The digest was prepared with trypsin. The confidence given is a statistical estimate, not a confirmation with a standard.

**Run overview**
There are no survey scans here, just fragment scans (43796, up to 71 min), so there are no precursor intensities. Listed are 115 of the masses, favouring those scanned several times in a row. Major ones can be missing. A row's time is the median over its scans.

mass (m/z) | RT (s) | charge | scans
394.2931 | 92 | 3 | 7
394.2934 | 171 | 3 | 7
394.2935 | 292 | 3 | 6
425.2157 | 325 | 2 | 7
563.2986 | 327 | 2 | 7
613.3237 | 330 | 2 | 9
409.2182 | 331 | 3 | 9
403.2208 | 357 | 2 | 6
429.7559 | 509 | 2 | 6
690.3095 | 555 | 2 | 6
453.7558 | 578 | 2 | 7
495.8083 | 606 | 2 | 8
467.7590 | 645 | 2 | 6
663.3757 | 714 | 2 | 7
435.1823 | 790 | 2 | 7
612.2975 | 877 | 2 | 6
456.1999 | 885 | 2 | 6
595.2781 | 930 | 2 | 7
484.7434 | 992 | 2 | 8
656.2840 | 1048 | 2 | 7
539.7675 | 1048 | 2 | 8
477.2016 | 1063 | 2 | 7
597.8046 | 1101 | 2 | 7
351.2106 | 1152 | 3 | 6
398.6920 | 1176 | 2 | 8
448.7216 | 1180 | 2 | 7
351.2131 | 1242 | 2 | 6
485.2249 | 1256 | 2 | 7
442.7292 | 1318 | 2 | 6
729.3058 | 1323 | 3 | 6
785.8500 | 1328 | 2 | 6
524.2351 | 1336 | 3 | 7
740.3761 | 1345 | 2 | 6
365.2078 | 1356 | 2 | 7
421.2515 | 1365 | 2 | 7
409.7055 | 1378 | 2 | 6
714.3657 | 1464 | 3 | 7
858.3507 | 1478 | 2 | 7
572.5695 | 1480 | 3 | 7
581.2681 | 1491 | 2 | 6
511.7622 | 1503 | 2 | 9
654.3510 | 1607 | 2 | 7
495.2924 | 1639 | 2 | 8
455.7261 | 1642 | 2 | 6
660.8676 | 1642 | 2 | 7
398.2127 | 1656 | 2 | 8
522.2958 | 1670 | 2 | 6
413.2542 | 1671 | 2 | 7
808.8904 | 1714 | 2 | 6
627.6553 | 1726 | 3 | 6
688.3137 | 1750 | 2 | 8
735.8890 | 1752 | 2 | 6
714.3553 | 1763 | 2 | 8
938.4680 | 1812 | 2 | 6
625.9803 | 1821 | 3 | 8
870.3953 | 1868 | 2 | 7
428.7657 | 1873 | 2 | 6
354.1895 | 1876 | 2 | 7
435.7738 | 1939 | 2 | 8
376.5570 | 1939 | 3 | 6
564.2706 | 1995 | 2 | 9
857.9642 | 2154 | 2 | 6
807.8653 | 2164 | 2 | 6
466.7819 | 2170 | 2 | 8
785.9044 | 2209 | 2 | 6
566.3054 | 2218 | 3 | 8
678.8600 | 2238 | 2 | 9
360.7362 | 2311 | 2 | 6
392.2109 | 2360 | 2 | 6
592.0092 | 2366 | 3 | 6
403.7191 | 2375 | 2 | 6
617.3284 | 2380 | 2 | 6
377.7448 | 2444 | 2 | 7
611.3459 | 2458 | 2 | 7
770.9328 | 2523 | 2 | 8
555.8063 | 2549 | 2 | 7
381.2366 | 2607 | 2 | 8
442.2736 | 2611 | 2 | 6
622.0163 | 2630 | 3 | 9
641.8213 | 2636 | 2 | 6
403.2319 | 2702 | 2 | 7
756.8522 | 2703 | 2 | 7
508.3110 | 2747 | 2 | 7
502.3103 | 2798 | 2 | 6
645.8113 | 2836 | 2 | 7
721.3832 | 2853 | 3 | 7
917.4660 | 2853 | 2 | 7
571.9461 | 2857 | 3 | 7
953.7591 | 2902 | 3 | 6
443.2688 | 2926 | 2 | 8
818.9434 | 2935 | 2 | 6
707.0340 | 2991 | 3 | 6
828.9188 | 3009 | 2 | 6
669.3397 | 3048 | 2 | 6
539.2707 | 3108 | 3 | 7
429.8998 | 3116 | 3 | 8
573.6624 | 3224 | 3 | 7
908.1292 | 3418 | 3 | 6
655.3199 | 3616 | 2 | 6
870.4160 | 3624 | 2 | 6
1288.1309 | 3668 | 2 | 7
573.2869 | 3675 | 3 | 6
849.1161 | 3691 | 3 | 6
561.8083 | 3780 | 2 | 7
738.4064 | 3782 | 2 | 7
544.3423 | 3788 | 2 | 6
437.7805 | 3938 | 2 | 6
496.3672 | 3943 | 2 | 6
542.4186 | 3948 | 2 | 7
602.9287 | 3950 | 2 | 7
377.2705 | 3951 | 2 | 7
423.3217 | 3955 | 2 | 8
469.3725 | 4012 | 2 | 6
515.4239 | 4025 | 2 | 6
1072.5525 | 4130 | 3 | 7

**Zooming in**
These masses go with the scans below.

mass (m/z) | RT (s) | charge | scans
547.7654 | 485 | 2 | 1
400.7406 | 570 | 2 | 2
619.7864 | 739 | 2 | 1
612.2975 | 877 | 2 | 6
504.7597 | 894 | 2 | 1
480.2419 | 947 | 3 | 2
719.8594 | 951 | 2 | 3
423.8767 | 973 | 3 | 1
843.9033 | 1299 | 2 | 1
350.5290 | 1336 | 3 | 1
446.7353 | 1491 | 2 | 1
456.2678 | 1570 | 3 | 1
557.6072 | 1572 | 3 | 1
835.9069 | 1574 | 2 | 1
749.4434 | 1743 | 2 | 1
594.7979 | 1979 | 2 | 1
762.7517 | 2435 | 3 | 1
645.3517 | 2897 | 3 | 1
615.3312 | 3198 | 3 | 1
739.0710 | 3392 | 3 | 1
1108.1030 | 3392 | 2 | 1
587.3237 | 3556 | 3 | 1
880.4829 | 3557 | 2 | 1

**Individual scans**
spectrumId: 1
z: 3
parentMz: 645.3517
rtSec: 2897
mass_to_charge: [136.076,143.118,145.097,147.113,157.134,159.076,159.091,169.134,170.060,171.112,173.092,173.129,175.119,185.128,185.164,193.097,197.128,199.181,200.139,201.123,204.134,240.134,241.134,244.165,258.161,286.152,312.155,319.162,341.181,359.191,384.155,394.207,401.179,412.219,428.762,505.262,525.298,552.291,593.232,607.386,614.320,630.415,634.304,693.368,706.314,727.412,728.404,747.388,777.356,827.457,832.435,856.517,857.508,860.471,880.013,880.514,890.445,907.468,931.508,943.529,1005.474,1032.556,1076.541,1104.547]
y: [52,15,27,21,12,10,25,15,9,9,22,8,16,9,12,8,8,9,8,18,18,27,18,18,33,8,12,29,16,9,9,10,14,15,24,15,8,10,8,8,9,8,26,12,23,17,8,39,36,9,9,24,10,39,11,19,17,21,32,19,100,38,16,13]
Peptide call: AVDRATLYDAPEAISLVK with an M+2 precursor
P(correct): 0.55
Could also be: other - 0.45
Peak assignments: y1 147.113, y6 630.415, y8 856.517, y8++ 428.762, b2 171.112, b6 614.320, b7 727.412, b10 1076.541, a2 143.118, imm(Y) 136.076

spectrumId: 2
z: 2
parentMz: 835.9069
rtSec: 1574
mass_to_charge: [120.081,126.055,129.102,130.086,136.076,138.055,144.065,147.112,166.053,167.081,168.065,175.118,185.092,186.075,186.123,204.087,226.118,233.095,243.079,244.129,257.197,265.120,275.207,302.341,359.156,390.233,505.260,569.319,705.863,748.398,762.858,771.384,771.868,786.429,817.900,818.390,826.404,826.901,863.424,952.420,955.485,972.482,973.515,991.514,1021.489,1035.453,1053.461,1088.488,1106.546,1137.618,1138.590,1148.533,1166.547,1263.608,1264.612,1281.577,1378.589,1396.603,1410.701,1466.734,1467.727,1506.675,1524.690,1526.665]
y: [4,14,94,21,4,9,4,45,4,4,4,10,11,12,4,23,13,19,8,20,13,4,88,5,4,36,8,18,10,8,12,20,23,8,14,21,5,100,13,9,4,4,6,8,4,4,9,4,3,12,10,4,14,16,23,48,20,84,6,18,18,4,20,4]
Peptide call: EMGTDYRVTIDDKK
P(correct): 0.99
Peak assignments: y1 147.112, y2 275.207, y3 390.233, y4 505.260, y9 1137.618, y9++ 569.319, y12 1410.701, y12++ 705.863, y13++ 771.384, b8 952.420, b9 1053.461, b10 1166.547, b11 1281.577, b12 1396.603, b13 1524.690, b13++ 762.858, y1-H2O 129.102, y1-NH3 130.086, y2-H2O 257.197, b2-H2O 243.079, b9-H2O 1035.453, b10-H2O 1148.533, b12-H2O 1378.589, b13-H2O 1506.675, a2 233.095, precursor-H2O++ 826.901, internal-DK 244.129, internal-DDK 359.156, imm(Y) 136.076

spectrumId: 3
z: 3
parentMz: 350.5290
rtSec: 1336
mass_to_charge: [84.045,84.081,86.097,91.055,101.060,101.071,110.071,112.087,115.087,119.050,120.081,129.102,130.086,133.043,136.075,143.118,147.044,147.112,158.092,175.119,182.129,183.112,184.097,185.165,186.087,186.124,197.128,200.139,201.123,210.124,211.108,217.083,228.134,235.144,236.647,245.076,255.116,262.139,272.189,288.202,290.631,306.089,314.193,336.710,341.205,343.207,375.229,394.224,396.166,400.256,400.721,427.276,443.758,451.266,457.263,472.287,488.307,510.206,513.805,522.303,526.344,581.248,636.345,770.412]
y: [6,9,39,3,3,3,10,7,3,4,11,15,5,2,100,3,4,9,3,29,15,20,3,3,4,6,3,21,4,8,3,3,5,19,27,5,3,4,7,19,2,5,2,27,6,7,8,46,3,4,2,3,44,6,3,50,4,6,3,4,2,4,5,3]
Peptide call: YVDEVIRR
P(correct): 0.99
Peak assignments: y1 175.119, y4++ 272.189, y5++ 336.710, y6++ 394.224, y7++ 443.758, y1-NH3 158.092, y2-NH3 314.193, y3-NH3 427.276, y4-NH3 526.344, y6-NH3 770.412, a2 235.144, internal-DE-CO 217.083, internal-DE 245.076, imm(E-H2O) 84.045, imm(L/I) 86.097, imm(R-NH3) 112.087, imm(Y) 136.075

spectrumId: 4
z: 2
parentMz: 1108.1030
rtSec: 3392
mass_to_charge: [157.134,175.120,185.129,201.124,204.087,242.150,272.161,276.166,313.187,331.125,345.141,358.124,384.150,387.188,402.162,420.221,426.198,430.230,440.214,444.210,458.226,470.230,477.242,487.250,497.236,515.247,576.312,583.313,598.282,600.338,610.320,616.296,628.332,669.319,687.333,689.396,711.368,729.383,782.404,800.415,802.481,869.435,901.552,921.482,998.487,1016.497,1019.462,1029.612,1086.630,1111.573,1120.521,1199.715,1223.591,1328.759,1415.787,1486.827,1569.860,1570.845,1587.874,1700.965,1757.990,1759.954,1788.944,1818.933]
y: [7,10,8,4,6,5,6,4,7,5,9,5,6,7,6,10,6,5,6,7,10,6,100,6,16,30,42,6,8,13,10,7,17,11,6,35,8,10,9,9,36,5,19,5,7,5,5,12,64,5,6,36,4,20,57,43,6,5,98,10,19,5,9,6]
Peptide call: ALSDAGITASELGQVLLVGGSTR
P(correct): 0.99
Peak assignments: y1 175.120, y2 276.166, y4 420.221, y5 477.242, y6 576.312, y7 689.396, y8 802.481, y9 901.552, y10 1029.612, y11 1086.630, y12 1199.715, y13 1328.759, y14 1415.787, y15 1486.827, y16 1587.874, y17 1700.965, y18 1757.990, b2 185.129, b3 272.161, b4 387.188, b5 458.226, b6 515.247, b7 628.332, b8 729.383, b9 800.415, b11 1016.497, y16-H2O 1569.860, y16-NH3 1570.845, b5-H2O 440.214, b6-H2O 497.236, b7-H2O 610.320, b8-H2O 711.368, b9-H2O 782.404, b10-H2O 869.435, b11-H2O 998.487, b12-H2O 1111.573, a2 157.134, a5 430.230, a6 487.250, a7 600.338, internal-LS 201.124, internal-AGI 242.150, internal-SDAG 331.125

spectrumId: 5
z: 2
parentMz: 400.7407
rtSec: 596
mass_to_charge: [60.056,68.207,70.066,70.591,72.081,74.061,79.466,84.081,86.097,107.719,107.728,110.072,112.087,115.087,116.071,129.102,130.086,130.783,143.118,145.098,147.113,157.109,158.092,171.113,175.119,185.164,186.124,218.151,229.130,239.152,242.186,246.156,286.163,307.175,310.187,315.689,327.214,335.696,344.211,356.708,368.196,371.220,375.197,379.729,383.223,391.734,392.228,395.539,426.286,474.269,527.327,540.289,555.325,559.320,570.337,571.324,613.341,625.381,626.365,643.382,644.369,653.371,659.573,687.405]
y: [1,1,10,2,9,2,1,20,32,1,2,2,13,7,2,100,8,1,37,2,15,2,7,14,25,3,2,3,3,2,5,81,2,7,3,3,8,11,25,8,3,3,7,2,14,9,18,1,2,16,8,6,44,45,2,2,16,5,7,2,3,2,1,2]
Peptide call: AVRVEAR
P(correct): 0.90
Peak assignments: y1 175.119, y2 246.156, y3 375.197, y4 474.269, y5++ 315.689, b2 171.113, b3 327.214, b4 426.286, b5 555.325, b6 626.365, y1-H2O 157.109, y1-NH3 158.092, y2-NH3 229.130, y5-NH3 613.341, y5-NH3++ 307.175, y6-NH3++ 356.708, b3-NH3 310.187, a2 143.118, a5 527.327, precursor-H2O++ 391.734, precursor-NH3++ 392.228, imm(V) 72.081, imm(R-NH3) 112.087

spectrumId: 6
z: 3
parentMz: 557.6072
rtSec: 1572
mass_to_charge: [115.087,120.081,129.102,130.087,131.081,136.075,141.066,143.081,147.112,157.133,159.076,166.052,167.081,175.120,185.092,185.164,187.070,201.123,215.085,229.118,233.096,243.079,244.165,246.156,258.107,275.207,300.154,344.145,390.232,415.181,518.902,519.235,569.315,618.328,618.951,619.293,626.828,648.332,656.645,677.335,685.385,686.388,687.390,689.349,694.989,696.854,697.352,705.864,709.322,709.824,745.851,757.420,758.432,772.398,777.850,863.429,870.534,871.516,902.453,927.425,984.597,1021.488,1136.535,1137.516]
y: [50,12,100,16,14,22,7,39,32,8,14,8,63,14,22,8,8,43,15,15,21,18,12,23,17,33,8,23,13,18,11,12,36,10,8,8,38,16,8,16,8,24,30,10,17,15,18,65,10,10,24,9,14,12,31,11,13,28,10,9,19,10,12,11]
Same neutral mass as scan 2, at another charge and at about the same time. The peaks in common include scan 2's y1, y2, y3, y9++ and y12++.
Peptide call: EMGTDYRVTIDDKK
P(correct): 0.90
Peak assignments: y1 147.112, y2 275.207, y3 390.232, y9++ 569.315, y10++ 626.828, y12++ 705.864, y1-H2O 129.102, y1-NH3 130.087, y12-H2O++ 696.854, y12-NH3++ 697.352, b2-H2O 243.079, a2 233.096, internal-IDD 344.145, imm(Y) 136.075

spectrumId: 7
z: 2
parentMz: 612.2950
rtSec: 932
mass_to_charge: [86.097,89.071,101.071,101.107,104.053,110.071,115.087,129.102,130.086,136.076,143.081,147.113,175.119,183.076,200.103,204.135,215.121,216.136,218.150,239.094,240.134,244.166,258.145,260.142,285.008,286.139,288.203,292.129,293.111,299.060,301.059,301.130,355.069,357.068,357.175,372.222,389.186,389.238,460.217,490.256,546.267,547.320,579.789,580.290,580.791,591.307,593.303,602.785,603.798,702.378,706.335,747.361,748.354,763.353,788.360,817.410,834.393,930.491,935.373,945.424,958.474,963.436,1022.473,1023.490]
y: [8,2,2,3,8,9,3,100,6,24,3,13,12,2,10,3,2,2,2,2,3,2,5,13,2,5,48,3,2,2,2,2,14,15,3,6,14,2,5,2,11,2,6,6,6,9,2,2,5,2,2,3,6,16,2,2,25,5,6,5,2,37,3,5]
Peptide call: MKEAGDTSDLR with an M+1 precursor
P(correct): 0.99
Peak assignments: y1 175.119, y2 288.203, y4 490.256, y5 591.307, y6 706.335, y7 763.353, y8 834.393, y9 963.436, y10++ 546.267, b2 260.142, b3 389.186, b4 460.217, b9 935.373, y9-H2O 945.424, precursor-H2O++ 602.785, internal-KE-H2O 240.134, internal-KE 258.145, imm(L/I) 86.097, imm(K) 101.107, imm(M) 104.053

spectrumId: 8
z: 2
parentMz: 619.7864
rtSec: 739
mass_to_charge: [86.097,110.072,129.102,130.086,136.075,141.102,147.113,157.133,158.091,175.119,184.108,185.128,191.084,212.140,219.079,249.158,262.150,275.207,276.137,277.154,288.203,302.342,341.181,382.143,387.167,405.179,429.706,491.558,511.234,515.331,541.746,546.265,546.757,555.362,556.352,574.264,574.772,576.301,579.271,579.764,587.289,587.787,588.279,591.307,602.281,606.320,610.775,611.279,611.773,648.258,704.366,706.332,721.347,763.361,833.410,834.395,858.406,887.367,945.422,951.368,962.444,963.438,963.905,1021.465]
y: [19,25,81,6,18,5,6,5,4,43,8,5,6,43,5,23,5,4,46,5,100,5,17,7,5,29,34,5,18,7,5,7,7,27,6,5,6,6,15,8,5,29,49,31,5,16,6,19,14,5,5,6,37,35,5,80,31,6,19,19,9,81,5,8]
Peptide call: M[Oxidation]KEAGDTSDLR
P(correct): 0.99
Peak assignments: y1 175.119, y2 288.203, y5 591.307, y6 706.332, y7 763.361, y8 834.395, y9 963.438, y10++ 546.265, b2 276.137, b3 405.179, b6 648.258, b9 951.368, y1-NH3 158.091, y9-H2O 945.422, b2-CH4SO 212.140, b3-CH4SO 341.181, b3-H2O 387.167, b9-CH4SO 887.367, precursor-CH4SO++ 587.787, precursor-H2O++ 610.775, precursor-NH3++ 611.279, imm(L/I) 86.097

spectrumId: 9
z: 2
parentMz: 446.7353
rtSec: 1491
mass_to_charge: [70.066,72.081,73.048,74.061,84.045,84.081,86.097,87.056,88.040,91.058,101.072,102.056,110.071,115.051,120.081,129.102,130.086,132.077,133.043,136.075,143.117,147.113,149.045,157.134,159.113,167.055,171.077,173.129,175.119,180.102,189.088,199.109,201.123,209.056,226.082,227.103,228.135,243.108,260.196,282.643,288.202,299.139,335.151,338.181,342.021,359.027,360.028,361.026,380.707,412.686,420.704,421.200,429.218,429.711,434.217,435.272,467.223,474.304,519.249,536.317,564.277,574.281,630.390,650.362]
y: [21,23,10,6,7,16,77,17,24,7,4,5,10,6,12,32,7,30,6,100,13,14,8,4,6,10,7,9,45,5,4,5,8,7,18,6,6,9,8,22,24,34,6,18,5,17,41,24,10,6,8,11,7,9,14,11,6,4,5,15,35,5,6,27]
Peptide call: NQNTFLR
P(correct): 0.80
Could also be: other - 0.20
Peak assignments: y1 175.119, y2 288.202, y3 435.272, y4 536.317, y5 650.362, b2 243.108, y6-H2O++ 380.707, b2-NH3 226.082, a1 87.056, imm(T) 74.061, imm(Q-NH3) 84.045, imm(L/I) 86.097, imm(Q) 101.072, imm(F) 120.081

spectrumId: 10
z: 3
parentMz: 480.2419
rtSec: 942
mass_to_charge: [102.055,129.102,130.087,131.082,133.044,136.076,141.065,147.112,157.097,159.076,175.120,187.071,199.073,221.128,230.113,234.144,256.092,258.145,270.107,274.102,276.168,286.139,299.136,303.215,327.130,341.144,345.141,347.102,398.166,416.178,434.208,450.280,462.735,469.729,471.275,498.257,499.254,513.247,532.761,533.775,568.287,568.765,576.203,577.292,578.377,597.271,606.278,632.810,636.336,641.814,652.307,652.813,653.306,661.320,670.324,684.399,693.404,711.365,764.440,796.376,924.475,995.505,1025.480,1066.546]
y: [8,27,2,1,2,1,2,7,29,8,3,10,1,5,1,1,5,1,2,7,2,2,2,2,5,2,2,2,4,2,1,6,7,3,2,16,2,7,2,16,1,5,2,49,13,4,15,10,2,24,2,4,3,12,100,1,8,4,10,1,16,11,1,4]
Peptide call: VGESAAC[Carbamidomethyl]ADKFRK
P(correct): 0.99
Peak assignments: y1 147.112, y2 303.215, y3 450.280, y4 578.377, y5 693.404, y6 764.440, y7 924.475, y7++ 462.735, y8 995.505, y8++ 498.257, y9 1066.546, y9++ 533.775, y10++ 577.292, y11++ 641.814, y12++ 670.324, b2 157.097, b3 286.139, y1-NH3 130.087, y10-H2O++ 568.287, y11-H2O++ 632.810, y12-H2O++ 661.320, a2 129.102, a3 258.145, internal-SA-CO 131.082, internal-SA-H2O 141.065, internal-SA 159.076, internal-GE 187.071, internal-SAA 230.113, internal-GES-H2O 256.092, internal-GES 274.102, internal-KF 276.168, internal-GESA 345.141, internal-C[Carbamidomethyl]AD 347.102, imm(E) 102.055, imm(C(cam)) 133.044

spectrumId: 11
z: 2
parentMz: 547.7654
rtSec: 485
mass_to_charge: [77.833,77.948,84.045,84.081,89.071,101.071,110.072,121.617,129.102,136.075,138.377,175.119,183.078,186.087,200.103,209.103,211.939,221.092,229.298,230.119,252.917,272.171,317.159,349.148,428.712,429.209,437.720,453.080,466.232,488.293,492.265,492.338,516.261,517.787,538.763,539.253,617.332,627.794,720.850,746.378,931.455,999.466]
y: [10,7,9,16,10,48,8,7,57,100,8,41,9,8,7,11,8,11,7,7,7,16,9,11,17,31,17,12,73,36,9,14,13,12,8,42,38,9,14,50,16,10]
Peptide call: YGQEEANKR
P(correct): 0.99
Peak assignments: y1 175.119, y4 488.293, y5 617.332, y6 746.378, y7++ 437.720, y8 931.455, y8++ 466.232, b2 221.092, b3 349.148, y7-H2O++ 428.712, y7-NH3++ 429.209, precursor-H2O++ 538.763, precursor-NH3++ 539.253, internal-GQ 186.087, imm(E-H2O) 84.045, imm(K-NH3) 84.081, imm(Q) 101.071, imm(Y) 136.075

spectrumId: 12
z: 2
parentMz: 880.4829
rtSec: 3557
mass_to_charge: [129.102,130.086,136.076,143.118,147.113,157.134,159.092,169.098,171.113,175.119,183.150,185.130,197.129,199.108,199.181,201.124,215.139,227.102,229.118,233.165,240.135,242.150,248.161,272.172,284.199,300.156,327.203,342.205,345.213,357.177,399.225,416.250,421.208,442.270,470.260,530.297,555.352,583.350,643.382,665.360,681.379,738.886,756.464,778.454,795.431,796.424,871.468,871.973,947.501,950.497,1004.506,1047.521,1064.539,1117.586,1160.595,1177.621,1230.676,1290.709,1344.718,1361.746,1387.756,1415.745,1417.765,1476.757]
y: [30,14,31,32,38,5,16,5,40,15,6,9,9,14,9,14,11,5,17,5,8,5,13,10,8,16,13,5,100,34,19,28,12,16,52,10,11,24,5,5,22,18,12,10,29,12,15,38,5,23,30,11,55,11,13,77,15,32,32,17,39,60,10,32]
Peptide call: GIIDAILNGDILNAPTK, carrying a sodium ion in place of a proton (+21.982 Da) at an undetermined site
P(correct): 0.90
Peak assignments: y1 147.113, y2 248.161, y3 345.213, y4 416.250, y5 530.297, y6 643.382, y7 756.464, y9 950.497, y10 1064.539, y11 1177.621, y12 1290.709, y13 1361.746, y13++ 681.379, y14 1476.757, y14++ 738.886, y15++ 795.431, b2 171.113, b3 284.199, b4 399.225, b5 470.260, b6 583.350, b10 1004.506, b11 1117.586, b12 1230.676, b13 1344.718, b14 1415.745, y1-H2O 129.102, y1-NH3 130.086, y3-H2O 327.203, y10-NH3 1047.521, y11-NH3 1160.595, a2 143.118, a5 442.270, a6 555.352, a14 1387.756, precursor-H2O++ 871.468, precursor-NH3++ 871.973, internal-AI-CO 157.134, internal-AP 169.098, internal-AI 185.130, internal-PT 199.108, internal-ID-CO 201.124, internal-ID 229.118, internal-IDA 300.156, internal-IID 342.205, internal-GD[Cation:Na]IL 421.208

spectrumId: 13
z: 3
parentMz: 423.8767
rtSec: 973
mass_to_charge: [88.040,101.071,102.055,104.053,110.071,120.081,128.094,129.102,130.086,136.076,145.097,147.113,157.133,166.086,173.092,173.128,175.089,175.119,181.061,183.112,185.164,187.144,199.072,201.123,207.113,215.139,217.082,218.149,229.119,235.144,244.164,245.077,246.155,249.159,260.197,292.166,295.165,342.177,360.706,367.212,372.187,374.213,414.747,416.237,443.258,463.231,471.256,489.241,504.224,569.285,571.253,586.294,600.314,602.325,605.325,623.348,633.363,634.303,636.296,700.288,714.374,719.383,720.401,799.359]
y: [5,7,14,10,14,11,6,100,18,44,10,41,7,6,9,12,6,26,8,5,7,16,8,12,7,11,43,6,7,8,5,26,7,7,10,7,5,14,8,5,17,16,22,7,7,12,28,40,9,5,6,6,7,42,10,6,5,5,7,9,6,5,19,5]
Peptide call: KGDAVVEM[Oxidation]NYK
P(correct): 0.99
Peak assignments: y1 147.113, y4 571.253, y5 700.288, y6 799.359, b4 372.187, b5 471.256, y1-H2O 129.102, y1-NH3 130.086, y2-H2O 292.166, y5-CH4SO 636.296, a5 443.258, imm(D) 88.040, imm(E) 102.055, imm(M) 104.053, imm(Y) 136.076

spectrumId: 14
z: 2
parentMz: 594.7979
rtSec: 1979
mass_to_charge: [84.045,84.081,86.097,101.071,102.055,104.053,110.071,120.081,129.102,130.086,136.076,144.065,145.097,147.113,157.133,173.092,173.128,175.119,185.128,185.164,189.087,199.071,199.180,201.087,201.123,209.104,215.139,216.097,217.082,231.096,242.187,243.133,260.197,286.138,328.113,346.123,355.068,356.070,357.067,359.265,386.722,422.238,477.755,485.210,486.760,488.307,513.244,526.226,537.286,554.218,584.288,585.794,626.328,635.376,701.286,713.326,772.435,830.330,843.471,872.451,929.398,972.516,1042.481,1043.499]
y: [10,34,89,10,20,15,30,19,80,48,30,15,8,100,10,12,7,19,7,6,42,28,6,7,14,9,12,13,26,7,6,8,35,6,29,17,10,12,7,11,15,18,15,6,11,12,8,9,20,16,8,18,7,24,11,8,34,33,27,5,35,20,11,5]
Peptide call: DTEAHFEVLK
P(correct): 0.99
Peak assignments: y1 147.113, y2 260.197, y3 359.265, y4 488.307, y5 635.376, y6 772.435, y6++ 386.722, y7 843.471, y7++ 422.238, y8 972.516, y8++ 486.760, y9++ 537.286, b2 217.082, b3 346.123, b5 554.218, b6 701.286, b7 830.330, b8 929.398, b9 1042.481, y1-H2O 129.102, y1-NH3 130.086, y2-H2O 242.187, y8-H2O++ 477.755, b2-H2O 199.071, b3-H2O 328.113, a2 189.087, a5 526.226, precursor-H2O++ 585.794, internal-EA-CO 173.092, internal-EA 201.087, internal-AH 209.104, internal-TE 231.096, internal-EAHF 485.210, internal-HFEV 513.244, imm(E-H2O) 84.045, imm(K-NH3) 84.081, imm(L/I) 86.097, imm(E) 102.055, imm(H) 110.071, imm(F) 120.081

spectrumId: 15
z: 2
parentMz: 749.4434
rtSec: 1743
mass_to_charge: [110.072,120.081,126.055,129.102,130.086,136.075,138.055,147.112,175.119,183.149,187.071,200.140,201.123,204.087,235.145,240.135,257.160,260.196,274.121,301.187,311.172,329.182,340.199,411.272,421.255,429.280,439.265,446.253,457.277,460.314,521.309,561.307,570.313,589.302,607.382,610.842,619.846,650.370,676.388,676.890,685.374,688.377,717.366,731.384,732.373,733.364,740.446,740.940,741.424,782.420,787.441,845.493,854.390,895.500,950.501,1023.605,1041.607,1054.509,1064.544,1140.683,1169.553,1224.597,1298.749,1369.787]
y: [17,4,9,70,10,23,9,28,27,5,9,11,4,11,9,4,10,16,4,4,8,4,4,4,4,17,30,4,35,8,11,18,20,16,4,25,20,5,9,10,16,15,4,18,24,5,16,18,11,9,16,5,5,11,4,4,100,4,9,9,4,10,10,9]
Peptide call: KAGTVPVTHFTVIK
P(correct): 0.99
Peak assignments: y1 147.112, y2 260.196, y4 460.314, y5 607.382, y7 845.493, y9 1041.607, y9++ 521.309, y10 1140.683, y12 1298.749, y13 1369.787, b2 200.140, b3 257.160, b5 457.277, b9++ 446.253, b11++ 570.313, b12++ 619.846, b13++ 676.388, y1-H2O 129.102, y1-NH3 130.086, y9-H2O 1023.605, y13-NH3++ 676.890, b3-NH3 240.135, b4-H2O 340.199, b5-H2O 439.265, b11-H2O++ 561.307, b12-H2O++ 610.842, a5 429.280, precursor-H2O++ 740.446, precursor-NH3++ 740.940, internal-TV 201.123, internal-AGTV 329.182, imm(H) 110.072, imm(F) 120.081

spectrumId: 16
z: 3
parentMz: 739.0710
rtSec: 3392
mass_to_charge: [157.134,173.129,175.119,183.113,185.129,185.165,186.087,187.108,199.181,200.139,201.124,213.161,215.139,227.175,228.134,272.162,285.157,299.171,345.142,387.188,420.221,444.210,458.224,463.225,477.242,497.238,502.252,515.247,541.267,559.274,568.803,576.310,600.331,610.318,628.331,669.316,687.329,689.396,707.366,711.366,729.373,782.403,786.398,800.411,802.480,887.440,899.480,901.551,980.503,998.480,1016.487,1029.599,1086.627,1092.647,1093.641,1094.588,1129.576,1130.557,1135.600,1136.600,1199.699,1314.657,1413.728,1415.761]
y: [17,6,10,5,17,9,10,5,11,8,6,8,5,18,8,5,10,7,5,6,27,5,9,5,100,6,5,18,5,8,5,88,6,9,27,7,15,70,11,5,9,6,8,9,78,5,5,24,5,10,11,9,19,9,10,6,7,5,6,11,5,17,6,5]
Same neutral mass as scan 4, in a different charge state and at about the same time. Shared peaks include that scan's y4, y5, y6, y7, y8, y9, y10 and y11.
Peptide call: ALSDAGITASELGQVLLVGGSTR
P(correct): 0.99
Peak assignments: y1 175.119, y4 420.221, y5 477.242, y6 576.310, y7 689.396, y8 802.480, y9 901.551, y10 1029.599, y11 1086.627, b2 185.129, b3 272.162, b4 387.188, b5 458.224, b6 515.247, b7 628.331, b8 729.373, b9 800.411, b10 887.440, b11 1016.487, b12 1129.576, b14 1314.657, b15 1413.728, b6-H2O 497.238, b7-H2O 610.318, b8-H2O 711.366, b9-H2O 782.403, b11-H2O 998.480, a2 157.134, a7 600.331, internal-LS-CO 173.129, internal-LS-H2O 183.113, internal-VL-CO 185.165, internal-GQ 186.087, internal-LL-CO 199.181, internal-QV-CO 200.139, internal-LS 201.124, internal-VL 213.161, internal-IT 215.139, internal-LL 227.175, internal-QV 228.134, internal-GQV 285.157, internal-LGQ 299.171

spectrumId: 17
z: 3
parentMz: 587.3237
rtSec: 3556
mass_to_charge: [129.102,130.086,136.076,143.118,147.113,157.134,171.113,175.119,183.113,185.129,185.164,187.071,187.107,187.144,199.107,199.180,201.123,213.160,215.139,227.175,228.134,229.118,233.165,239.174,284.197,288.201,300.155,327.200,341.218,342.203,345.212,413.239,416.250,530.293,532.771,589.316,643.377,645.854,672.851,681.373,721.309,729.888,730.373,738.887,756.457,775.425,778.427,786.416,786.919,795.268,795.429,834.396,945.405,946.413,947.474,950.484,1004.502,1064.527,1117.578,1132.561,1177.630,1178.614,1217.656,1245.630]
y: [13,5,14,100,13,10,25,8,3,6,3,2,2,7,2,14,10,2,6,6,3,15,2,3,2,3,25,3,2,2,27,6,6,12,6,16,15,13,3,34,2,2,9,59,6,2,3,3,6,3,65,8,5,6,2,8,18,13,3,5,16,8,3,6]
Same neutral mass as scan 12, in a different charge state and at about the same time. The peaks in common include that scan's y5, y6, y7, y9, y10, y13++, y14++ and y15++.
Peptide call: GIIDAILNGDILNAPTK + a sodium ion in place of a proton (+21.982 Da) (site open)
P(correct): 0.90
Peak assignments: y1 147.113, y3 345.212, y4 416.250, y5 530.293, y6 643.377, y7 756.457, y9 950.484, y10 1064.527, y10++ 532.771, y11++ 589.316, y12++ 645.854, y13++ 681.373, y14++ 738.887, y15++ 795.429, b2 171.113, b3 284.197, b10 1004.502, b11 1117.578, y1-H2O 129.102, y1-NH3 130.086, y3-H2O 327.200, y14-H2O++ 729.888, y14-NH3++ 730.373, y15-H2O++ 786.416, y15-NH3++ 786.919, a2 143.118, internal-AI-CO 157.134, internal-AI 185.129, internal-DA 187.071, internal-PT 199.107, internal-II-CO 199.180, internal-ID-CO 201.123, internal-II 227.175, internal-LN 228.134, internal-ID 229.118, internal-IDA 300.155, internal-ILN 341.218, internal-IID 342.203, internal-IIDA 413.239

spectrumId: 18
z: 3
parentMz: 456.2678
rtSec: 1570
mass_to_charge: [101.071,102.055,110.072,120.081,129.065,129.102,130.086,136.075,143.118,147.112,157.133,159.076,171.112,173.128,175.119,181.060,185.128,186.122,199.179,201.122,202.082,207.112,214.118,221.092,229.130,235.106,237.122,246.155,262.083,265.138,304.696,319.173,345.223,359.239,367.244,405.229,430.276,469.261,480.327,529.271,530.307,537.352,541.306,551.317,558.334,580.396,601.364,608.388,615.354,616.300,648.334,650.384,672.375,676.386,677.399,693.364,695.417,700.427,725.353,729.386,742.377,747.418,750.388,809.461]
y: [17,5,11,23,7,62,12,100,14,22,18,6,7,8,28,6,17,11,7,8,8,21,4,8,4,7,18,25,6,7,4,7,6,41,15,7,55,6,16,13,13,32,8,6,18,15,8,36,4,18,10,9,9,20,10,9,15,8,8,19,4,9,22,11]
Peptide call: RPLLGASNQALAR
P(correct): 0.99
Peak assignments: y1 175.119, y2 246.155, y3 359.239, y4 430.276, y5 558.334, y6 672.375, b3 367.244, b4 480.327, b5 537.352, b6 608.388, b6++ 304.696, b7 695.417, b8 809.461, b9++ 469.261, y2-NH3 229.130, y5-NH3 541.306, y7-NH3 742.377, imm(Q) 101.071

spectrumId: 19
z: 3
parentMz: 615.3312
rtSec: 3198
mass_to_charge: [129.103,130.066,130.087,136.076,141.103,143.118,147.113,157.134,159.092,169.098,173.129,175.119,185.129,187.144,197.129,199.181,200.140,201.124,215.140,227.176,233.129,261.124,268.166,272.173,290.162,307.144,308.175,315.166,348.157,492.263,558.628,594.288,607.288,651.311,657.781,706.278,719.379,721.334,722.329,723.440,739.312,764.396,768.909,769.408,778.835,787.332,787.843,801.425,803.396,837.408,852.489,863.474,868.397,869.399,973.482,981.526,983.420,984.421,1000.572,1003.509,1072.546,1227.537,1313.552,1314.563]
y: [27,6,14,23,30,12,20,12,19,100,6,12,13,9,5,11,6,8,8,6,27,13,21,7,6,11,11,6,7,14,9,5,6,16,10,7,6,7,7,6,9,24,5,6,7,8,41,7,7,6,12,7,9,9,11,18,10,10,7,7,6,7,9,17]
Peptide call: GIHVDELVEEAKTYLK
P(correct): 0.99
Peak assignments: y1 147.113, y6 723.440, y7 852.489, y8 981.526, y12++ 719.379, y13++ 768.909, y14+++ 558.628, b3 308.175, b6 651.311, b7 764.396, b8 863.474, y1-H2O 129.103, y1-NH3 130.087, b3-H2O 290.162, a2 143.118, imm(Y) 136.076, y13++ isotope 769.408

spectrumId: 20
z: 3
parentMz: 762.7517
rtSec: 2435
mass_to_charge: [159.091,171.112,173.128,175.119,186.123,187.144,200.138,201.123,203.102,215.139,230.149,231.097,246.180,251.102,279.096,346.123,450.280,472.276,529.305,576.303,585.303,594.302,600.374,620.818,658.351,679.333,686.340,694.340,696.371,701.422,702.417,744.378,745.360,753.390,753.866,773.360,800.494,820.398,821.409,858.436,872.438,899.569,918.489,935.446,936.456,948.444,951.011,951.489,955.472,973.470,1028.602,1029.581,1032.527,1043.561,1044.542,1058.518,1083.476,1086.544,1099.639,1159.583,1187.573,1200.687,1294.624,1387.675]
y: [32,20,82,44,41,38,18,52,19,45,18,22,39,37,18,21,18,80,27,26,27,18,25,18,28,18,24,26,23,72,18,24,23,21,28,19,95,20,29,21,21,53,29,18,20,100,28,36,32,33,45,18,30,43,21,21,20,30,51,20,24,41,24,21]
Peptide call: SIGKGQDWTLTAEVVTKPEVK
P(correct): 0.99
Peak assignments: y2 246.180, y4 472.276, y5 600.374, y6 701.422, y7 800.494, y8 899.569, y8++ 450.280, y9 1028.602, y10 1099.639, y11 1200.687, y17++ 951.011, y19++ 1043.561, b2 201.123, b7 686.340, b8 872.438, b9 973.470, b10 1086.544, b11++ 594.302, b13 1387.675, b13++ 694.340, b9-H2O 955.472, b11-H2O++ 585.303, b12-H2O++ 620.818, a2 173.128, a3 230.149, a7 658.351, internal-IG 171.112, internal-GK 186.123, internal-TL-CO 187.144, internal-TL 215.139, imm(W) 159.091
Likely co-fragmented peptide: TEDFNTQLNDSLK/2 at m/z 762.86, with b2 231.097, b3 346.123, y8 918.489, y9 1032.527, y11 1294.624

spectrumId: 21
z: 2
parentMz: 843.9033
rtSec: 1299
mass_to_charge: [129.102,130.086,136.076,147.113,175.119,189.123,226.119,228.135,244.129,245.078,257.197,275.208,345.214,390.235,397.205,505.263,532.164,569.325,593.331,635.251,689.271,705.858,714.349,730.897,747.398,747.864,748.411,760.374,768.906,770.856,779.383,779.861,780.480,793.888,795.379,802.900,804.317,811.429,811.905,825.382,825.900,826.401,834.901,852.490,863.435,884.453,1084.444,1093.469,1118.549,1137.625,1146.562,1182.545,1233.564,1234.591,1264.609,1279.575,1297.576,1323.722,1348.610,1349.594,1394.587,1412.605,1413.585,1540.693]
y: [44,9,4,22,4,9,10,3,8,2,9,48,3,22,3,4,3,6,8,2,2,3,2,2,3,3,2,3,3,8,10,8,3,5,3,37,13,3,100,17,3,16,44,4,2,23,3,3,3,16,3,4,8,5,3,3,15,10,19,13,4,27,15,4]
Compared with scan 6, this peptide measures about 15.99 Da heavier. The peaks in common include scan 6's y1, y2, y3 and y12++.
Peptide call: EM[Oxidation]GTDYRVTIDDKK
P(correct): 0.99
Peak assignments: y1 147.113, y2 275.208, y3 390.235, y4 505.263, y9 1137.625, y12++ 705.858, y13++ 779.383, b10 1182.545, b11 1297.576, b12 1412.605, b13 1540.693, b13++ 770.856, y1-H2O 129.102, y1-NH3 130.086, y2-H2O 257.197, b10-CH4SO 1118.549, b11-H2O 1279.575, b12-CH4SO 1348.610, b12-H2O 1394.587, precursor-CH4SO++ 811.905, precursor-H2O++ 834.901, imm(Y) 136.076

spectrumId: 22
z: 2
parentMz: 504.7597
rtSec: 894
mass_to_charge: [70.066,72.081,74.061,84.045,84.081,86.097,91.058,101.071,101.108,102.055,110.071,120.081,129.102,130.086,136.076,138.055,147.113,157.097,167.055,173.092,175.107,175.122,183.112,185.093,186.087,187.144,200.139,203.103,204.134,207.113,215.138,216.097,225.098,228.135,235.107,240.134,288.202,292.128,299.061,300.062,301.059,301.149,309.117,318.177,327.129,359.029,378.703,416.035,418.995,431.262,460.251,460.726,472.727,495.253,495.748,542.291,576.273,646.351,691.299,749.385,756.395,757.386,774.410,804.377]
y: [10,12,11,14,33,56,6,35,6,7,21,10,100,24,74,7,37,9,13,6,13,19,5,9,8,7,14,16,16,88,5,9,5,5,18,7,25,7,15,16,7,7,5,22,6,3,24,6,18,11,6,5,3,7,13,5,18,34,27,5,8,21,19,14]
Peptide call: AYQSQINGK
P(correct): 0.99
Peak assignments: y1 147.113, y2 204.134, y3 318.177, y4 431.262, y6 646.351, y7 774.410, b2 235.107, y1-H2O 129.102, y1-NH3 130.086, y3-NH3 301.149, y5-NH3 542.291, y7-H2O 756.395, y7-NH3 757.386, y7-H2O++ 378.703, y8-NH3++ 460.726, a2 207.113, internal-IN-CO 200.139, internal-QS 216.097, internal-IN 228.135, internal-YQ 292.128, imm(Q-NH3) 84.045, imm(K-NH3) 84.081, imm(L/I) 86.097, imm(Q) 101.071, imm(K) 101.108, imm(Y) 136.076

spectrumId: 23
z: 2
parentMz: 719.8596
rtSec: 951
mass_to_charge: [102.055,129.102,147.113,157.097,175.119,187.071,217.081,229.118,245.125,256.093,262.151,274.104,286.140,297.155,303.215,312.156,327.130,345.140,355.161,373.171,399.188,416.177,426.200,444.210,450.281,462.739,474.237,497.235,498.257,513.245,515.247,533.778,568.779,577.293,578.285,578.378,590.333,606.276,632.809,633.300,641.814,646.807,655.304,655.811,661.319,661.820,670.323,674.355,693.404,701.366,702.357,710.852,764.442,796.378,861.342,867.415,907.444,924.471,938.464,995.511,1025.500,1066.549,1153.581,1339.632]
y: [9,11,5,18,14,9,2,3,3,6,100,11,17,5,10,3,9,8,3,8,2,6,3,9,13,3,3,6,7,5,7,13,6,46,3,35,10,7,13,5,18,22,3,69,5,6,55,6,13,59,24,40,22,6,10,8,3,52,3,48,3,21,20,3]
The same neutral mass as scan 10, at another charge and at about the same time. Recurring here: that scan's y7++, y8, y8++, y9, y9++, y10++, y11++ and y12++.
Peptide call: VGESAAC[Carbamidomethyl]ADKFRK
P(correct): 0.99
Peak assignments: y1 147.113, y2 303.215, y3 450.281, y4 578.378, y5 693.404, y6 764.442, y7 924.471, y7++ 462.739, y8 995.511, y8++ 498.257, y9 1066.549, y9++ 533.778, y10 1153.581, y10++ 577.293, y11++ 641.814, y12 1339.632, y12++ 670.323, b2 157.097, b3 286.140, b4 373.171, b5 444.210, b6 515.247, b9 861.342, b12++ 646.807, y7-NH3 907.444, y10-NH3++ 568.779, y11-H2O++ 632.809, y11-NH3++ 633.300, y12-H2O++ 661.319, b4-H2O 355.161, b5-H2O 426.200, b6-H2O 497.235, a2 129.102, precursor-H2O++ 710.852, internal-GE 187.071, internal-ES 217.081, internal-GES-H2O 256.093, internal-GES 274.104, internal-GESA 345.140, imm(E) 102.055, y12-H2O++ isotope 661.820

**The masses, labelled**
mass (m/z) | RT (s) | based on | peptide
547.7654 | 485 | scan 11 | YGQEEANKR
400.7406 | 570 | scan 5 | AVRVEAR
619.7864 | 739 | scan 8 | M[Oxidation]KEAGDTSDLR
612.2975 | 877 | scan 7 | MKEAGDTSDLR with an M+1 precursor
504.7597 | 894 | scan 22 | AYQSQINGK
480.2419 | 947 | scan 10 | VGESAAC[Carbamidomethyl]ADKFRK
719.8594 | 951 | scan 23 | VGESAAC[Carbamidomethyl]ADKFRK
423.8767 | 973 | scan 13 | KGDAVVEM[Oxidation]NYK
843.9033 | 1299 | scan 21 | EM[Oxidation]GTDYRVTIDDKK
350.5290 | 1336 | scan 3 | YVDEVIRR
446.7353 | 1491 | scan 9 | NQNTFLR (uncertain)
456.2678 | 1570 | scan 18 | RPLLGASNQALAR
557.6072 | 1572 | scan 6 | EMGTDYRVTIDDKK
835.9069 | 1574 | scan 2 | EMGTDYRVTIDDKK
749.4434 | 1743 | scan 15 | KAGTVPVTHFTVIK
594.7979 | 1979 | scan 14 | DTEAHFEVLK
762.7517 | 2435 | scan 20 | SIGKGQDWTLTAEVVTKPEVK
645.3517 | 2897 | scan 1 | AVDRATLYDAPEAISLVK with an M+2 precursor (uncertain)
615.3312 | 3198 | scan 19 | GIHVDELVEEAKTYLK
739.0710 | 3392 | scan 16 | ALSDAGITASELGQVLLVGGSTR
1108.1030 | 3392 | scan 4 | ALSDAGITASELGQVLLVGGSTR
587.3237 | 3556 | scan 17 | GIIDAILNGDILNAPTK, carrying a sodium ion in place of a proton (+21.982 Da) at an undetermined site
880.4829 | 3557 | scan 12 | GIIDAILNGDILNAPTK plus a sodium ion in place of a proton (+21.982 Da), site not determined